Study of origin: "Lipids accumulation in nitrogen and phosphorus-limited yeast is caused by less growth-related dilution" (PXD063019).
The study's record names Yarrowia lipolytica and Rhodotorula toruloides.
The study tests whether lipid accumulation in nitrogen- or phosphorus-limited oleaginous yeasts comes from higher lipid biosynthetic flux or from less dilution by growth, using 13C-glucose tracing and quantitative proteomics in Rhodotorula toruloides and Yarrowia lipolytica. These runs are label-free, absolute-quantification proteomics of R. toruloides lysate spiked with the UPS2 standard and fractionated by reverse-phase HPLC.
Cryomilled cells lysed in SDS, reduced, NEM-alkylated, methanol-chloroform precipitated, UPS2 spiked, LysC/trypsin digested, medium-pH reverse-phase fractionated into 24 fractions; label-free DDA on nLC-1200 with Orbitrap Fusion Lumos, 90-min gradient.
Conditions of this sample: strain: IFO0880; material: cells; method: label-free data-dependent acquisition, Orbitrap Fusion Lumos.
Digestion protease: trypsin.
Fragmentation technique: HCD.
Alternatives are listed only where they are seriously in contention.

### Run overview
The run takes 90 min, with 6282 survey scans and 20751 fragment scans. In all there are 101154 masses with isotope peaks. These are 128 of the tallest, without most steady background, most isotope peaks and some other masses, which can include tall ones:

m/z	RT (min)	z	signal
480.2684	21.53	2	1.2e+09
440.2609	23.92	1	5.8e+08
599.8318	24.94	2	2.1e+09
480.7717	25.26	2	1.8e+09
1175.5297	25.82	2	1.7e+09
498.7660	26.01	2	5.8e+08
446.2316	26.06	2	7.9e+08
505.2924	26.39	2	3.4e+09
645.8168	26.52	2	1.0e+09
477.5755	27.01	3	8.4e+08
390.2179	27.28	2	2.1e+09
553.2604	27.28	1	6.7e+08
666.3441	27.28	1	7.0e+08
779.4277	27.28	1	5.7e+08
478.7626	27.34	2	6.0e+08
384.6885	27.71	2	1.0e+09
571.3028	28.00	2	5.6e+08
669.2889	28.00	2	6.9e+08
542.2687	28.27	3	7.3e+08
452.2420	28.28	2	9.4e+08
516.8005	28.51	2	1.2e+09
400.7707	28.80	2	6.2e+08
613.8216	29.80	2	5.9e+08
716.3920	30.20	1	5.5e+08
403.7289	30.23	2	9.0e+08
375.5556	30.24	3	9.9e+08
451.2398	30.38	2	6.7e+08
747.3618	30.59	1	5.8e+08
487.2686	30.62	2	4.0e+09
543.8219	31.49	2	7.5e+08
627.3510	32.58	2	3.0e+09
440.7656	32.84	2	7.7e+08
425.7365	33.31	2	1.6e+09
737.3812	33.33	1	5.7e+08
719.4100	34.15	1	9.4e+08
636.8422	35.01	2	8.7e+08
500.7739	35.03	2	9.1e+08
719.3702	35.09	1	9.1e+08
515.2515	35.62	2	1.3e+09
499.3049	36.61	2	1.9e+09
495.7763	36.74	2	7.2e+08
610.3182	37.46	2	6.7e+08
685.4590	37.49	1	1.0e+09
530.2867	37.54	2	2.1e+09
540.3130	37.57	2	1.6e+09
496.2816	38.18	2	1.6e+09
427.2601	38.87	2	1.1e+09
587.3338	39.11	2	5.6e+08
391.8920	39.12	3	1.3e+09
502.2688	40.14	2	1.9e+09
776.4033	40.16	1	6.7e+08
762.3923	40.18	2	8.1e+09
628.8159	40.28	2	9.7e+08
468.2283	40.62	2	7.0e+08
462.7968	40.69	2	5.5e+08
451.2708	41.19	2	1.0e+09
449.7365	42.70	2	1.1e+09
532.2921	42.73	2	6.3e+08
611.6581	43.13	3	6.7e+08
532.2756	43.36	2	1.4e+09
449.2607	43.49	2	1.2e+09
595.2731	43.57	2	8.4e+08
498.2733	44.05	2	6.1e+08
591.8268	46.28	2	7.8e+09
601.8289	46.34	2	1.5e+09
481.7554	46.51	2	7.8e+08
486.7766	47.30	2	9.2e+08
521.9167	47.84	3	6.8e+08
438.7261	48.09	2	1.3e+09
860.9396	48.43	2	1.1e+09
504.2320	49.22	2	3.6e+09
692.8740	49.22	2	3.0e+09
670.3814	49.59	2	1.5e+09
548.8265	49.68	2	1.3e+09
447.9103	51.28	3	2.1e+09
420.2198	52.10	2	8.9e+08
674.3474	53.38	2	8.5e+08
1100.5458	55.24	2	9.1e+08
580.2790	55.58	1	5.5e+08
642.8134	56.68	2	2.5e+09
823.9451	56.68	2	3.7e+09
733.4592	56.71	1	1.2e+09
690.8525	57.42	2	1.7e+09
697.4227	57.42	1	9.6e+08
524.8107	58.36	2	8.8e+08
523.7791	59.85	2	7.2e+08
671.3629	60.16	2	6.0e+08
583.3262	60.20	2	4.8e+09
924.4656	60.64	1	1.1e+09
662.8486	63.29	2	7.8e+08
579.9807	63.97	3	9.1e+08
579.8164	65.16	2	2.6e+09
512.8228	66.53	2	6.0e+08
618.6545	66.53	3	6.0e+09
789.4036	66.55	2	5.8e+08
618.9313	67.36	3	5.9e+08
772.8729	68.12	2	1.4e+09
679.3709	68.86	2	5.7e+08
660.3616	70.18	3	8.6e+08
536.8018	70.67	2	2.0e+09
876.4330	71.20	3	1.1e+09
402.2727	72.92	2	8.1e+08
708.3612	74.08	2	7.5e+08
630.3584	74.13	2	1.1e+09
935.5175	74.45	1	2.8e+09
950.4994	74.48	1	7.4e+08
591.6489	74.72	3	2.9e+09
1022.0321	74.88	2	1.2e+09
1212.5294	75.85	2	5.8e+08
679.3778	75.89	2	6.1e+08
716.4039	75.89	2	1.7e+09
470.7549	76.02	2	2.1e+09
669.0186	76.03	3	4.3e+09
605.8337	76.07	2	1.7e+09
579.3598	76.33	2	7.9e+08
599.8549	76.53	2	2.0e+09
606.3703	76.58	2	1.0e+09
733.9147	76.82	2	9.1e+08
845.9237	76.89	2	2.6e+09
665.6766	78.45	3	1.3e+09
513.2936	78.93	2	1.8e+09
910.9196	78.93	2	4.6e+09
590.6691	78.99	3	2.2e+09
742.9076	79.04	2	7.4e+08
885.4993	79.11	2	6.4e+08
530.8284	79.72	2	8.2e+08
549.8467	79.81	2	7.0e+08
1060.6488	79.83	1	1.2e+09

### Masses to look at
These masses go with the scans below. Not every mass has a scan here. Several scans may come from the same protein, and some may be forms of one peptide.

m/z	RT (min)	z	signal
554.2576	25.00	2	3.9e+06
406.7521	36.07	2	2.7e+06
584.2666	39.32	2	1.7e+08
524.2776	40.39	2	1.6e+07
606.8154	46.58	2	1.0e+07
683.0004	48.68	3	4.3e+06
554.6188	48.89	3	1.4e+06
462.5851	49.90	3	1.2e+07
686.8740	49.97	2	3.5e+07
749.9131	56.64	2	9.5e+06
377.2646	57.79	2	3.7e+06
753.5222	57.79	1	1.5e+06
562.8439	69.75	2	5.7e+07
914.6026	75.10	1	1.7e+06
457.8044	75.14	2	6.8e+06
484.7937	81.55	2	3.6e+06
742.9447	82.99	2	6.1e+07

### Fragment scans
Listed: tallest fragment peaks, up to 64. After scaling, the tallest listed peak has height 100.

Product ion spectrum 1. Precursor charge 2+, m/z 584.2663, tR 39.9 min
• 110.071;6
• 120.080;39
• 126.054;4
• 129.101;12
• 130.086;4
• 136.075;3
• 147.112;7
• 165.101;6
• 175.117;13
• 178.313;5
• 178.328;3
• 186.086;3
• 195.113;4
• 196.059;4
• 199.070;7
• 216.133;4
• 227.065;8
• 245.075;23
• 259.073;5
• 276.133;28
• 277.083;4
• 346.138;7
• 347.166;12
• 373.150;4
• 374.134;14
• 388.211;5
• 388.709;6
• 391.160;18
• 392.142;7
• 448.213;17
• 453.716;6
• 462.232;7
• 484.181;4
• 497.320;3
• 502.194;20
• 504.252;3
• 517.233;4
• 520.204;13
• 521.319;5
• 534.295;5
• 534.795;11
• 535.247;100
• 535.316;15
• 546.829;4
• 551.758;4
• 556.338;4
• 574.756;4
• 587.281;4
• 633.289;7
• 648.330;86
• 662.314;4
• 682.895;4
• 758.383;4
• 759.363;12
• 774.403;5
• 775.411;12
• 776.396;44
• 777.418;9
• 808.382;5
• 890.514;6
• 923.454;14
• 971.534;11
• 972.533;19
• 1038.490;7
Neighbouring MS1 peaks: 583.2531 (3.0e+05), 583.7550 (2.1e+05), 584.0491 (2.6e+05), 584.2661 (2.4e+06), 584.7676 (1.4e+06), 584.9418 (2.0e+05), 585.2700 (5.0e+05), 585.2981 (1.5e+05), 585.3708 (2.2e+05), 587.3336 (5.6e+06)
Match: EDFQISTGDR (99%)
Fragment matches:
immonium F	120.080
y1	175.117
b2-18	227.065
b2	245.075
int FQ	276.133
y3	347.166
b3-18	374.134
int DFQ	391.160
b3	392.142
y4	448.213
y8-17^2	453.716
y8^2	462.232
b4-18	502.194
y5-18	517.233
b4	520.204
y5	535.247
b5	633.289
y6	648.330
y7-18	758.383
y7-17	759.363
y7	776.396
y8	923.454
y9	1038.490

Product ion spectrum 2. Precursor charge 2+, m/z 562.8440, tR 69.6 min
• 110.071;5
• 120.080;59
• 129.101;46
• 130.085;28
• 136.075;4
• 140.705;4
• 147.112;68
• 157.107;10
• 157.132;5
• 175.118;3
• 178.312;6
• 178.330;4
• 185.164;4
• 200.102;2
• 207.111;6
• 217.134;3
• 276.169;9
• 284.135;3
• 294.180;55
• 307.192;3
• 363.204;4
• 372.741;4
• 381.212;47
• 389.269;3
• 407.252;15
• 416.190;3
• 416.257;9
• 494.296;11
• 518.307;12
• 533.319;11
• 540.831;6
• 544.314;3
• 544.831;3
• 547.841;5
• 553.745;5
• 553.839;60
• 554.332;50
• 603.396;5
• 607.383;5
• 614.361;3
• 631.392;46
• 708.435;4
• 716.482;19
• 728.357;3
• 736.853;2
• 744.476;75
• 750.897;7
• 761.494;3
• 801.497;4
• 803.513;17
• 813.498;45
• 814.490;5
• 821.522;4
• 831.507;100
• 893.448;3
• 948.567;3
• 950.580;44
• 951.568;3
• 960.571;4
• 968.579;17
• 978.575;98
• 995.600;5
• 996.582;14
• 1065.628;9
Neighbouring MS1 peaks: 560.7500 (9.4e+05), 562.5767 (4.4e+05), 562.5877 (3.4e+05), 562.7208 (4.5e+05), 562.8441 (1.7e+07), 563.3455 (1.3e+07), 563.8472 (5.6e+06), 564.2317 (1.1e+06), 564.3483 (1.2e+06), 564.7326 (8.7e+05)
Match: RFITLLSFK (99%)
Fragment matches:
immonium F	120.080
y1-18	129.101
y1-17	130.085
y1	147.112
y2-18	276.169
y2	294.180
b5-18^2	307.192
y3-18	363.204
b6^2	372.741
y3	381.212
a3	389.269
b7-18^2	407.252
b7^2	416.257
y4	494.296
b4	518.307
precursor-18^2	553.839
precursor-17^2	554.332
a5	603.396
y5	607.383
b5-17	614.361
b5	631.392
a6	716.482
b6	744.476
a7	803.513
b7-18	813.498
b7	831.507
a8	950.580
b8-18	960.571
y8	968.579
b8	978.575

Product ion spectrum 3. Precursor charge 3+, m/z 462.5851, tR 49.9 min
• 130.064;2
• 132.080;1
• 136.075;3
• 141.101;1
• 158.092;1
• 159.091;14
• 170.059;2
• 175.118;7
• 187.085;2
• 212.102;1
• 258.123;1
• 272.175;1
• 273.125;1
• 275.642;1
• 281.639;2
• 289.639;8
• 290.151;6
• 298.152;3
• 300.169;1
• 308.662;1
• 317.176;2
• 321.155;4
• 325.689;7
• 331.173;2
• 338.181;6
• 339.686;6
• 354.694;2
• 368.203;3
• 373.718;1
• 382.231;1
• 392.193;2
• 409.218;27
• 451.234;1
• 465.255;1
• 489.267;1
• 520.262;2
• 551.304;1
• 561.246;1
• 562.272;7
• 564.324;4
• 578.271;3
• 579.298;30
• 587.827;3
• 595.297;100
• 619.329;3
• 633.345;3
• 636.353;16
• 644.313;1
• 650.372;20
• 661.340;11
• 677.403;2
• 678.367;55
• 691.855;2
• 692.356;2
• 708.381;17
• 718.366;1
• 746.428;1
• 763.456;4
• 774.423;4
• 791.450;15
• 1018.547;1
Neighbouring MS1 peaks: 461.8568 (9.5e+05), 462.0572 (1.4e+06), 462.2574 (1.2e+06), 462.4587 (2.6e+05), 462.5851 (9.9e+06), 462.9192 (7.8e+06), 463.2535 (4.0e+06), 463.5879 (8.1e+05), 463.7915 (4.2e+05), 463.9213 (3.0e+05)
Match: NPRPNVLWAYR (99%)
Fragment matches:
immonium Y	136.075
y1-17	158.092
immonium W	159.091
y1	175.118
b2	212.102
int WA	258.123
int LW-28	272.175
b5-17^2	281.639
y4-17^2	289.639
b5^2	290.151
y4^2	298.152
int LW	300.169
y2-17	321.155
b6-17^2	331.173
y2	338.181
b6^2	339.686
y5^2	354.694
b3	368.203
y3-17	392.193
y3	409.218
b4	465.255
b8^2	489.267
a5	551.304
b5-17	562.272
int PRPNV	564.324
y4-17	578.271
b5	579.298
y9^2	587.827
y4	595.297
y10^2	636.353
a6	650.372
b6-17	661.340
int PRPNVL	677.403
b6	678.367
y5	708.381
a7	763.456
b7-17	774.423
b7	791.450
y8	1018.547

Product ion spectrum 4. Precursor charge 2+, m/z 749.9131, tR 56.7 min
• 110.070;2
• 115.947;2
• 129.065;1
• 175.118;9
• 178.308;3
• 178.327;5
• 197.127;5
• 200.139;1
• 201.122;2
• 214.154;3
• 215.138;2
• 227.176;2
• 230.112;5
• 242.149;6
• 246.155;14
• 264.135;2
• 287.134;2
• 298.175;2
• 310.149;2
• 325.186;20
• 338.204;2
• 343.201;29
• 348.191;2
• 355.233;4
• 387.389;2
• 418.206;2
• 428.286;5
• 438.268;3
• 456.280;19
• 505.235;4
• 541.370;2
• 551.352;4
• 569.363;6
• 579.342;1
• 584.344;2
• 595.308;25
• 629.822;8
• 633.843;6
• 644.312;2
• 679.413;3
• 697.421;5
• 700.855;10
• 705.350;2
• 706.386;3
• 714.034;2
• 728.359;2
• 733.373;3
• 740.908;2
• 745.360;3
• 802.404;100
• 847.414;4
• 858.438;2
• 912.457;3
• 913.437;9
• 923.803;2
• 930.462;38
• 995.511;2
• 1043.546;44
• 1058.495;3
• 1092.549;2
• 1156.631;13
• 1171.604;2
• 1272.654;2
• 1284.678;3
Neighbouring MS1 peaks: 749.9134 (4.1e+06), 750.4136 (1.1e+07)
Match: LTQILQPSLSGDAR (99%)
Fragment matches:
y1	175.118
b2-18	197.127
int SL	201.122
int QI-28	214.154
b2	215.138
int IL	227.176
int TQ	230.112
int QI	242.149
y2	246.155
int PSL	298.175
b3-18	325.186
b3	343.201
int QIL	355.233
y4	418.206
a4	428.286
b4-18	438.268
b4	456.280
y5	505.235
a5	541.370
b5-18	551.352
b5	569.363
y12-18^2	633.843
b6-18	679.413
b6	697.421
y7	705.350
precursor-18^2	740.908
y8	802.404
y9-18	912.457
y9-17	913.437
y9	930.462
y10	1043.546
y11	1156.631
y12	1284.678

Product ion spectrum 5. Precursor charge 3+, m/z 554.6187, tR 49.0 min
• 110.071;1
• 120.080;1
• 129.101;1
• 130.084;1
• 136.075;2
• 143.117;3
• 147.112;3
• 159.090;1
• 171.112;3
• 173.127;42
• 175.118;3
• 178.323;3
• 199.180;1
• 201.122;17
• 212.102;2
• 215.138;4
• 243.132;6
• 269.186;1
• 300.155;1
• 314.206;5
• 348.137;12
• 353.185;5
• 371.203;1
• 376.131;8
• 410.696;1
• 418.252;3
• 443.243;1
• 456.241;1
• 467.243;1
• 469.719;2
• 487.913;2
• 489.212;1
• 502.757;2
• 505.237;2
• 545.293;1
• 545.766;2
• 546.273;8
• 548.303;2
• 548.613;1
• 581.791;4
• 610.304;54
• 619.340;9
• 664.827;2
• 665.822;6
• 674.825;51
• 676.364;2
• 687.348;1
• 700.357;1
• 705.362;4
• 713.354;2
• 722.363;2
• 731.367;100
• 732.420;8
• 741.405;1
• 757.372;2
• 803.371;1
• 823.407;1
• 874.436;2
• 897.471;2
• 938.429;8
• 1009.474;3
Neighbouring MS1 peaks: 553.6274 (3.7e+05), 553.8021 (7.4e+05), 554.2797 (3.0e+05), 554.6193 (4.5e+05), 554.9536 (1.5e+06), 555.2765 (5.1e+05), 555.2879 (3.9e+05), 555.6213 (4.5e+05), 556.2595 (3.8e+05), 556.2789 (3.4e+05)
Match: SILEGASALDTADSRR (99%)
Fragment matches:
a2	173.127
y1	175.118
b2	201.122
int LE-28	215.138
int LE	243.132
int LEG	300.155
b3	314.206
y6^2	353.185
y7^2	410.696
y3	418.252
b4	443.243
y8^2	467.243
y14^3	487.913
y9^2	502.757
y10^2	546.273
precursor-18^3	548.613
y11^2	581.791
y12^2	610.304
y13-18^2	665.822
y13^2	674.825
y6-18	687.348
y6	705.362
y14-18^2	722.363
y14^2	731.367
y7-17	803.371

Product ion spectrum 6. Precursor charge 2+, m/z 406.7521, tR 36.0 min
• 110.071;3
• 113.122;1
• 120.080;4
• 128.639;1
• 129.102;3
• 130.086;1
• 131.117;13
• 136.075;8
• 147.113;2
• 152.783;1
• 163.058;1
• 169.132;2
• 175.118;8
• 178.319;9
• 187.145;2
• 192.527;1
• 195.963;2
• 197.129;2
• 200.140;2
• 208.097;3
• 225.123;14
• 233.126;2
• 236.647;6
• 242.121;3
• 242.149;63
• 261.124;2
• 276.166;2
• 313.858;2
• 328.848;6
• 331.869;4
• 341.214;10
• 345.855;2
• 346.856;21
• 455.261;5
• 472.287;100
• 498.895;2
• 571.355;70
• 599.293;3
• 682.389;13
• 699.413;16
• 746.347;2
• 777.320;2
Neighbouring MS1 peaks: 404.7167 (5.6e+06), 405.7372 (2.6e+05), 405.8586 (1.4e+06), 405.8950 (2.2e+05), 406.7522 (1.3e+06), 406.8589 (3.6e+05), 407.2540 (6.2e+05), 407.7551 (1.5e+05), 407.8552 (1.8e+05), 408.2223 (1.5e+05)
Match: IQVPVTR (85%)
Fragment matches:
int VP-28	169.132
y1	175.118
int VP	197.129
b2-17	225.123
y4^2	236.647
b2	242.149
y2	276.166
b3	341.214
y4-17	455.261
y4	472.287
y5	571.355
y6-17	682.389
y6	699.413

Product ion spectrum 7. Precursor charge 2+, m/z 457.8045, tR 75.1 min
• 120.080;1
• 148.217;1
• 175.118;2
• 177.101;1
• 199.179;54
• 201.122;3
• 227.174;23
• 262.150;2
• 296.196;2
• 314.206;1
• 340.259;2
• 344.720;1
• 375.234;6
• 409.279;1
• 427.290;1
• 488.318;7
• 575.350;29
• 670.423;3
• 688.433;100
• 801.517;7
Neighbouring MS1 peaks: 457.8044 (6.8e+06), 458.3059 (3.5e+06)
Match: LILSLLSR (99%)
Fragment matches:
y1	175.118
a2	199.179
int LS	201.122
b2	227.174
y2	262.150
int ILS-18	296.196
int ILS	314.206
b3	340.259
y6^2	344.720
y3	375.234
b4-18	409.279
b4	427.290
y4	488.318
y5	575.350
y6-18	670.423
y6	688.433
y7	801.517

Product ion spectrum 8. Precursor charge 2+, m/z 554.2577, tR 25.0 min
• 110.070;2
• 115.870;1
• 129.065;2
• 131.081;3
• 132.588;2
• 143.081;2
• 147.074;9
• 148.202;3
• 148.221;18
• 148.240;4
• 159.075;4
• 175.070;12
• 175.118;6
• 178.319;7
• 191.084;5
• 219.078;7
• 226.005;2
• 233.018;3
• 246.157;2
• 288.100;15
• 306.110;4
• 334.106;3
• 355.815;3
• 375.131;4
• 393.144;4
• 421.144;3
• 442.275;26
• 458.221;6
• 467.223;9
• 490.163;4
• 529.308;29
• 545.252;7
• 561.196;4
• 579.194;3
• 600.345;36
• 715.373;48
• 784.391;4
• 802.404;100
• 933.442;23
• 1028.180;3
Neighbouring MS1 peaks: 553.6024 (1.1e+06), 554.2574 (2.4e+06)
Match: SSMSDASPVAR (99%)
Fragment matches:
int AS-28	131.081
a2	147.074
int AS	159.075
b2	175.070
y1	175.118
int SM-28	191.084
int SM	219.078
y2	246.157
b3-18	288.100
b3	306.110
int MSD	334.106
b4-18	375.131
b4	393.144
y4	442.275
y9-18^2	458.221
y9^2	467.223
b5-18	490.163
y5	529.308
precursor-18^2	545.252
b6-18	561.196
y6	600.345
y7	715.373
y8-18	784.391
y8	802.404
y9	933.442

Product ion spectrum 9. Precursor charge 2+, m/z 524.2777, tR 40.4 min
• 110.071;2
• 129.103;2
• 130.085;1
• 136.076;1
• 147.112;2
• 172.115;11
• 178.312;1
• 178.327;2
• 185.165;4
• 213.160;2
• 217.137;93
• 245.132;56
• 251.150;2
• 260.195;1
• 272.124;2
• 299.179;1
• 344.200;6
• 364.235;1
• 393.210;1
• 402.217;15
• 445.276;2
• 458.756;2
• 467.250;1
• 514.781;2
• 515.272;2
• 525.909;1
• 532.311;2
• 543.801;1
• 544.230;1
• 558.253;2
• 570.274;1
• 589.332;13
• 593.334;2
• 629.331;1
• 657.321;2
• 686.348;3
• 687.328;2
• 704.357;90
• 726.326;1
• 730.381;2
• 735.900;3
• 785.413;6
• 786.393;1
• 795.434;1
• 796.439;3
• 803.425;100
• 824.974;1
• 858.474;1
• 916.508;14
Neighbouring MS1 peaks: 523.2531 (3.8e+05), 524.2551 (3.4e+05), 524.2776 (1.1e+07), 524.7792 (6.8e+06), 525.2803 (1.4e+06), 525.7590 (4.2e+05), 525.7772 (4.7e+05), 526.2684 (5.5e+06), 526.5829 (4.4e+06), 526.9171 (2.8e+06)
Match: MLVDGSGQLK (99%)
Fragment matches:
y1-18	129.103
y1-17	130.085
y1	147.112
int LV-28	185.165
int LV	213.160
a2	217.137
b2	245.132
y2	260.195
int VDG	272.124
b3	344.200
y8-18^2	393.210
y8^2	402.217
y4	445.276
y9^2	458.756
precursor-18^2	515.272
y5	532.311
y6	589.332
y7-18	686.348
y7-17	687.328
y7	704.357
y8-18	785.413
y8-17	786.393
y8	803.425
y9	916.508

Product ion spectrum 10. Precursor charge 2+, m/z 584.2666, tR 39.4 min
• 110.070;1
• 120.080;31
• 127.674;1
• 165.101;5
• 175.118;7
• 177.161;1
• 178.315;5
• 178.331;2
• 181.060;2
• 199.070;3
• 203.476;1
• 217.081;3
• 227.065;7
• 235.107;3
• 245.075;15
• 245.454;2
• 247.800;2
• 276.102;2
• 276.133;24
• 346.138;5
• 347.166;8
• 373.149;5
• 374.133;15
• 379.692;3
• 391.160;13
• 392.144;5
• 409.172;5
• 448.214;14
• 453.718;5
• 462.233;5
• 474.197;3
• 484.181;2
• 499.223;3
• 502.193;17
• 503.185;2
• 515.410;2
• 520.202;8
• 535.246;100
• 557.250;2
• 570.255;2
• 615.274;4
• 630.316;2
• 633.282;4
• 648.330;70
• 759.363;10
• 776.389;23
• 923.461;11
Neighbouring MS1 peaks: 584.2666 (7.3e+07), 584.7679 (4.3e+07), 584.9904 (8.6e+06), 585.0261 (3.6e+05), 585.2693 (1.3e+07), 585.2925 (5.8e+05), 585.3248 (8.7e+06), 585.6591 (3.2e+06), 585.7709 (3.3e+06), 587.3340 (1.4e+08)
Same precursor as scan 1. The peaks in common include that scan's y1, y3, y4, y5, y6, y7, y8 and y8^2.
Match: EDFQISTGDR (99%)
Fragment matches:
immonium F	120.080
y1	175.118
a2	217.081
b2-18	227.065
b2	245.075
int FQ	276.133
y3	347.166
b3-18	374.133
y7-18^2	379.692
int DFQ	391.160
b3	392.144
y4	448.214
y8-17^2	453.718
y8^2	462.233
b4-18	502.193
b4	520.202
y5	535.246
b5-18	615.274
y6-18	630.316
b5	633.282
y6	648.330
y7-17	759.363
y7	776.389
y8	923.461

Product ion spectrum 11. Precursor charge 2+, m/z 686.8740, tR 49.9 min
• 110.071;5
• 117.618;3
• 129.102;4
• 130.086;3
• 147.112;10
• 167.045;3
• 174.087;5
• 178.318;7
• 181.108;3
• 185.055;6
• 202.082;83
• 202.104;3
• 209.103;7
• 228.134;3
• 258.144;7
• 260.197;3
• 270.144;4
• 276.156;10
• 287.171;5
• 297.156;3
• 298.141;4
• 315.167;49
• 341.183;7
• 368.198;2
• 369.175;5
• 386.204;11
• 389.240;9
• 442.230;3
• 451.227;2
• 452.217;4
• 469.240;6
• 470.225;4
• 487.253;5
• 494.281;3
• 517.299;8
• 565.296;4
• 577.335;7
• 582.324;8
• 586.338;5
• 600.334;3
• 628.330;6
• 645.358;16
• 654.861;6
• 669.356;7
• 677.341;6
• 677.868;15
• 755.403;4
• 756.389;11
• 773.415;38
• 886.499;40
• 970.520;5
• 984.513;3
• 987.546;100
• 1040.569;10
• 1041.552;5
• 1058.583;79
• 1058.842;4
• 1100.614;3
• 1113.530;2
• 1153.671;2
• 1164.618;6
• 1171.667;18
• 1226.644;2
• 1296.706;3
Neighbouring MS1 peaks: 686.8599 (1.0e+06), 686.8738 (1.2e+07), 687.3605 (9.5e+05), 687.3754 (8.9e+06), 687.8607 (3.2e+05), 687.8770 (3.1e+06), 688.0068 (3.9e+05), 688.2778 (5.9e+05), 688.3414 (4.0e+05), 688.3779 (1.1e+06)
Match: SNLATLQQQIEK (99%)
Fragment matches:
y1-18	129.102
y1-17	130.086
y1	147.112
a2	174.087
b2-17	185.055
b2	202.082
int NL	228.134
y2-18	258.144
y2	276.156
a3	287.171
b3-18	297.156
b3-17	298.141
b3	315.167
b4-18	368.198
b4-17	369.175
b4	386.204
y3	389.240
b5-18	469.240
b5-17	470.225
b5	487.253
y8^2	494.281
y4	517.299
y10-18^2	577.335
b6-18	582.324
y10^2	586.338
b6	600.334
y5-17	628.330
y5	645.358
precursor-18^2	677.868
y6-18	755.403
y6-17	756.389
y6	773.415
y7	886.499
y8-17	970.520
b9	984.513
y8	987.546
y9-18	1040.569
y9-17	1041.552
y9	1058.583
y10-18	1153.671
y10	1171.667
b11	1226.644

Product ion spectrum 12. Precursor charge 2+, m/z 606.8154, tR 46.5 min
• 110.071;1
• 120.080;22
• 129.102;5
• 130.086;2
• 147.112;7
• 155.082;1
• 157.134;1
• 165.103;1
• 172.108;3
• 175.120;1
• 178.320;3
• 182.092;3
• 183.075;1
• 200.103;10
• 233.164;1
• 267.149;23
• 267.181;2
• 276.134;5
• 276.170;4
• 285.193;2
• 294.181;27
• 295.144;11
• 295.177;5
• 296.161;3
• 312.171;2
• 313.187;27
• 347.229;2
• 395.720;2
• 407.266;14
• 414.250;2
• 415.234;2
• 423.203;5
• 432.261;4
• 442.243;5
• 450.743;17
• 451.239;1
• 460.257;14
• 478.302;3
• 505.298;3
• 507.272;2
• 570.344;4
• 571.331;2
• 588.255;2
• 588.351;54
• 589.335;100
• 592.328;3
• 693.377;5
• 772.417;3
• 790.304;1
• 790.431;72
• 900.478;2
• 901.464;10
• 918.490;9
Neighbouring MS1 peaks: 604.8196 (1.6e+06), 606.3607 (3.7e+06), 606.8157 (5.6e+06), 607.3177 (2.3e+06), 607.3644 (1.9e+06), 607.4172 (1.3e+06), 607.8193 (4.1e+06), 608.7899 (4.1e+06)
Match: FFQPTSSASLK (99%)
Fragment matches:
immonium F	120.080
y1-18	129.102
y1-17	130.086
y1	147.112
a2	267.149
b2	295.144
y3	347.229
y8^2	395.720
b3	423.203
y9-18^2	450.743
y9-17^2	451.239
y5	505.298
y6	592.328
y7	693.377
y8-18	772.417
y8	790.431
y9-18	900.478
y9-17	901.464
y9	918.490

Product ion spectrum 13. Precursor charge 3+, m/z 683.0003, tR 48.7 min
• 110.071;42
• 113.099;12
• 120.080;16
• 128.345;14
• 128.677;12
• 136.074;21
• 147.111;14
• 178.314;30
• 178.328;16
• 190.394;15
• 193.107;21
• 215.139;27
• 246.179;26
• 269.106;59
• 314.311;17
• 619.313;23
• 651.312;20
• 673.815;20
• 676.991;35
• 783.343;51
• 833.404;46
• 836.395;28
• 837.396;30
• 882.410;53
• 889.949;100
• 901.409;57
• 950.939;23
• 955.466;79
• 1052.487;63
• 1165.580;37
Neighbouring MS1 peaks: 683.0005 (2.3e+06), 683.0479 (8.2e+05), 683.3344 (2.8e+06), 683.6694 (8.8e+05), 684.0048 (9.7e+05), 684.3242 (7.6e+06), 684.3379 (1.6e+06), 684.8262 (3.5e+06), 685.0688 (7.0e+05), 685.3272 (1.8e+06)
Match: HMIDTGAGVIDADYRGEVK (90%)
Fragment matches:
immonium H	110.071
immonium Y	136.074
y1	147.111
y2	246.179
b2	269.106
precursor-18^3	676.991
b8	783.343
y16^2	833.404
b9	882.410
y17^2	889.949
b17^2	901.409
b18^2	950.939
y18^2	955.466
y9	1052.487
y10	1165.580

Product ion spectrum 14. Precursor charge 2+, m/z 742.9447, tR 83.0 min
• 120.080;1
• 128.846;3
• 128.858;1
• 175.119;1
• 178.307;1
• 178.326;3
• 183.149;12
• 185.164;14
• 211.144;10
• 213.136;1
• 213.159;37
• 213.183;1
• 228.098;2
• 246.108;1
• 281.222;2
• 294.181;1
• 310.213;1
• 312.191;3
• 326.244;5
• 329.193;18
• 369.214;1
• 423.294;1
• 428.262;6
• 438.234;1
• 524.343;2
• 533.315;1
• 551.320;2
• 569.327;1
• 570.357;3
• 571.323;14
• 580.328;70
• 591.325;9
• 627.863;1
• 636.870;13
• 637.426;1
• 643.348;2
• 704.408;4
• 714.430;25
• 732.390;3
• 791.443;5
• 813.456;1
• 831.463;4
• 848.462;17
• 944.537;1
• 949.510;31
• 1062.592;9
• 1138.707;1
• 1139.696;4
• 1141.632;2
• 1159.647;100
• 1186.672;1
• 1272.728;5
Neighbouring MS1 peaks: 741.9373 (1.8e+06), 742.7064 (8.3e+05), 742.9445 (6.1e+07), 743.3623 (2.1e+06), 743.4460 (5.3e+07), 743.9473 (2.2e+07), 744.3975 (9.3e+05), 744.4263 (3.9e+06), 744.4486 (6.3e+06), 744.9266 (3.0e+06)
Match: VLIPLTGSLYVPGR (99%)
Fragment matches:
y1	175.119
int IP-28	183.149
a2	185.164
int IP	211.144
b2	213.159
int TGS-18	228.098
int TGS	246.108
int PLT-18	294.181
int PLT	312.191
b3	326.244
y3	329.193
int PLTG	369.214
b4	423.294
y4	428.262
int PLTGSL	569.327
y11-18^2	571.323
y11^2	580.328
y5	591.325
y12-18^2	627.863
y12^2	636.870
b6	637.426
y6	704.408
y7	791.443
y8	848.462
y9	949.510
y10	1062.592
y11-18	1141.632
y11	1159.647
y12	1272.728

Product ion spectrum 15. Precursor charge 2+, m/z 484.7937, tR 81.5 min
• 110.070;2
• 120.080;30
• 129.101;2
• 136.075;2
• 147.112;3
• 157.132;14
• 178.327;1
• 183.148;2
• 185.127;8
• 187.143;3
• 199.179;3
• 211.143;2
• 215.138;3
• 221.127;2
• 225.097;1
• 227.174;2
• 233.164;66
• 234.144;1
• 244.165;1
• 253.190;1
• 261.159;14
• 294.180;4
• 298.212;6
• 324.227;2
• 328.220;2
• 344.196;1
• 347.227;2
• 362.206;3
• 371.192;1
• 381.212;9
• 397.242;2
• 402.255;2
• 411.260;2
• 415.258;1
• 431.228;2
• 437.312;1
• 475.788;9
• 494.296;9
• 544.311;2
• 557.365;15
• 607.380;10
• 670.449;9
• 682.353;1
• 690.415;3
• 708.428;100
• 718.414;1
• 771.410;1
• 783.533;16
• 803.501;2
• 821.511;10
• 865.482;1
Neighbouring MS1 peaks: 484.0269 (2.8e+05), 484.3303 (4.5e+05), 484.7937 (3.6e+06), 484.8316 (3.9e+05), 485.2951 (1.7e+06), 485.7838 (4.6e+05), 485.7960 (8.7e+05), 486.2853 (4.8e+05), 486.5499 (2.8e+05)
Against scan 2, this peptide measures about 156.10 Da lighter. The peaks in common include scan 2's y1, y2, y3, y4 and y5. Shifted by that mass: scan 2's b4 to 362.206 (b3 here).
Match: FITLLSFK (99%)
Fragment matches:
immonium F	120.080
y1-18	129.101
y1	147.112
int IT-28	187.143
int LL-28	199.179
int IT	215.138
int LL	227.174
a2	233.164
b2	261.159
y2	294.180
int ITL	328.220
b3-18	344.196
b3	362.206
y3	381.212
y7-18^2	402.255
y7^2	411.260
precursor-18^2	475.788
y4	494.296
y5	607.380
y6-18	690.415
y6	708.428
y7-18	803.501
y7	821.511

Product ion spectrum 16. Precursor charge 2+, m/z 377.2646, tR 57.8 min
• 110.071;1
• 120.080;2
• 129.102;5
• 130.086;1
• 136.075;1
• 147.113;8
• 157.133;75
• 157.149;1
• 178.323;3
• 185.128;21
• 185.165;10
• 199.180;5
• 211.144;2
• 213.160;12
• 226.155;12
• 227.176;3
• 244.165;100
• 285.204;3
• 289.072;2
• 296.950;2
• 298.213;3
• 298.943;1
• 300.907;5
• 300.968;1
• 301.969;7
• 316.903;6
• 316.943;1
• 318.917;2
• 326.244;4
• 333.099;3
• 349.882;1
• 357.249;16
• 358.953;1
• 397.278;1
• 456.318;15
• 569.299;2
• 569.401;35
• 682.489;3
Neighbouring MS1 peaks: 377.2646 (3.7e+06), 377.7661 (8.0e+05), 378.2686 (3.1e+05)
Match: ALLVIPK (99%)
Fragment matches:
y1-18	129.102
y1-17	130.086
y1	147.113
a2	157.133
b2	185.128
int LV-28	185.165
int LL-28	199.180
int IP	211.144
int LV	213.160
y2-18	226.155
int LL	227.176
y2	244.165
y5^2	285.204
b3	298.213
int LLV	326.244
y3	357.249
b4	397.278
y4	456.318
y5	569.401
y6	682.489

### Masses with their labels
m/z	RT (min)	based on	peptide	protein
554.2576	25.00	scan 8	SSMSDASPVAR	RNA cytidine acetyltransferase (A0A0K3CQU4)
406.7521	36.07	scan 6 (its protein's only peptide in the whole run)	IQVPVTR	BY PROTMAP: gi|472584099|gb|EMS21705.1| WD repeat protein [Rhodosporidium toruloides NP11] gi|647394577|emb|CDR35808.1| RHTO0S01e07558g1_1 [Rhodosporidium toruloides] (A0A0K3CLM0) (rests on one peptide)
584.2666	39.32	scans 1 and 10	EDFQISTGDR	Deoxyuridine 5'-triphosphate nucleotidohydrolase (A0A0K3C3K0)
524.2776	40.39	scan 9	MLVDGSGQLK	T-complex protein 1 subunit zeta (A0A2T0A1R3)
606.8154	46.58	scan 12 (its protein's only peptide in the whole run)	FFQPTSSASLK	Fe2OG dioxygenase domain-containing protein (A0A0K3C8V4) (rests on one peptide)
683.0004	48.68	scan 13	HMIDTGAGVIDADYRGEVK	Deoxyuridine 5'-triphosphate nucleotidohydrolase (A0A0K3C3K0)
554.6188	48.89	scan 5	SILEGASALDTADSRR	RNA cytidine acetyltransferase (A0A0K3CQU4)
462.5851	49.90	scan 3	NPRPNVLWAYR	RNA cytidine acetyltransferase (A0A0K3CQU4)
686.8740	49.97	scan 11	SNLATLQQQIEK	BY PROTMAP: gi|472587283|gb|EMS24782.1| prefoldin subunit 5 [Rhodosporidium toruloides NP11] gi|647401210|emb|CDR47292.1| RHTO0S14e01728g1_1 [Rhodosporidium toruloides] (A0A0K3CEB7)
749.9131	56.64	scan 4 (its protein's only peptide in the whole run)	LTQILQPSLSGDAR	BY PROTMAP: gi|342319027|gb|EGU10979.1| Other/SCY1 protein kinase [Rhodotorula glutinis ATCC 204091] (A0A0K3CTW3) (rests on one peptide)
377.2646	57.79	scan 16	ALLVIPK	T-complex protein 1 subunit zeta (A0A2T0A1R3)
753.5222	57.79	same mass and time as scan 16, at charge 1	ALLVIPK	T-complex protein 1 subunit zeta (A0A2T0A1R3)
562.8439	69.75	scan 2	RFITLLSFK	RNA cytidine acetyltransferase (A0A0K3CQU4)
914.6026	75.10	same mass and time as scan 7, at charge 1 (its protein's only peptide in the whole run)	LILSLLSR	Uncharacterized protein (A0A0K3CH61) (rests on one peptide)
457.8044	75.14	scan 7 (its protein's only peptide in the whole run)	LILSLLSR	Uncharacterized protein (A0A0K3CH61) (rests on one peptide)
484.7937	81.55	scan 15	FITLLSFK	RNA cytidine acetyltransferase (A0A0K3CQU4)
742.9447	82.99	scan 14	VLIPLTGSLYVPGR	BY PROTMAP: gi|472587283|gb|EMS24782.1| prefoldin subunit 5 [Rhodosporidium toruloides NP11] gi|647401210|emb|CDR47292.1| RHTO0S14e01728g1_1 [Rhodosporidium toruloides] (A0A0K3CEB7)

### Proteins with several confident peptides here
- Scans 1, 10 and 13: 2 peptides of Deoxyuridine 5'-triphosphate nucleotidohydrolase (FGENESH: predicted gene_1.30, A0A0K3C3K0). These scans cover residues 163-181 and 190-199 of its 259 residues.
- Scans 2, 3, 5, 8 and 15: 5 peptides of RNA cytidine acetyltransferase (FGENESH: predicted gene_15.219, A0A0K3CQU4). These scans cover residues 70-80, 193-203, 819-827 and 838-853 of its 1103 residues.
- Scans 9 and 16: 2 peptides of T-complex protein 1 subunit zeta (AAT19DRAFT_10046, A0A2T0A1R3). These scans cover residues 47-56 and 473-479 of its 568 residues.
- Scans 11 and 14: 2 peptides of BY PROTMAP: gi|472587283|gb|EMS24782.1| prefoldin subunit 5 [Rhodosporidium toruloides NP11] gi|647401210|emb|CDR47292.1| RHTO0S14e01728g1_1 [Rhodosporidium toruloides] (FGENESH: predicted gene_2.571, A0A0K3CEB7). These scans cover residues 65-78 and 115-126 of its 157 residues.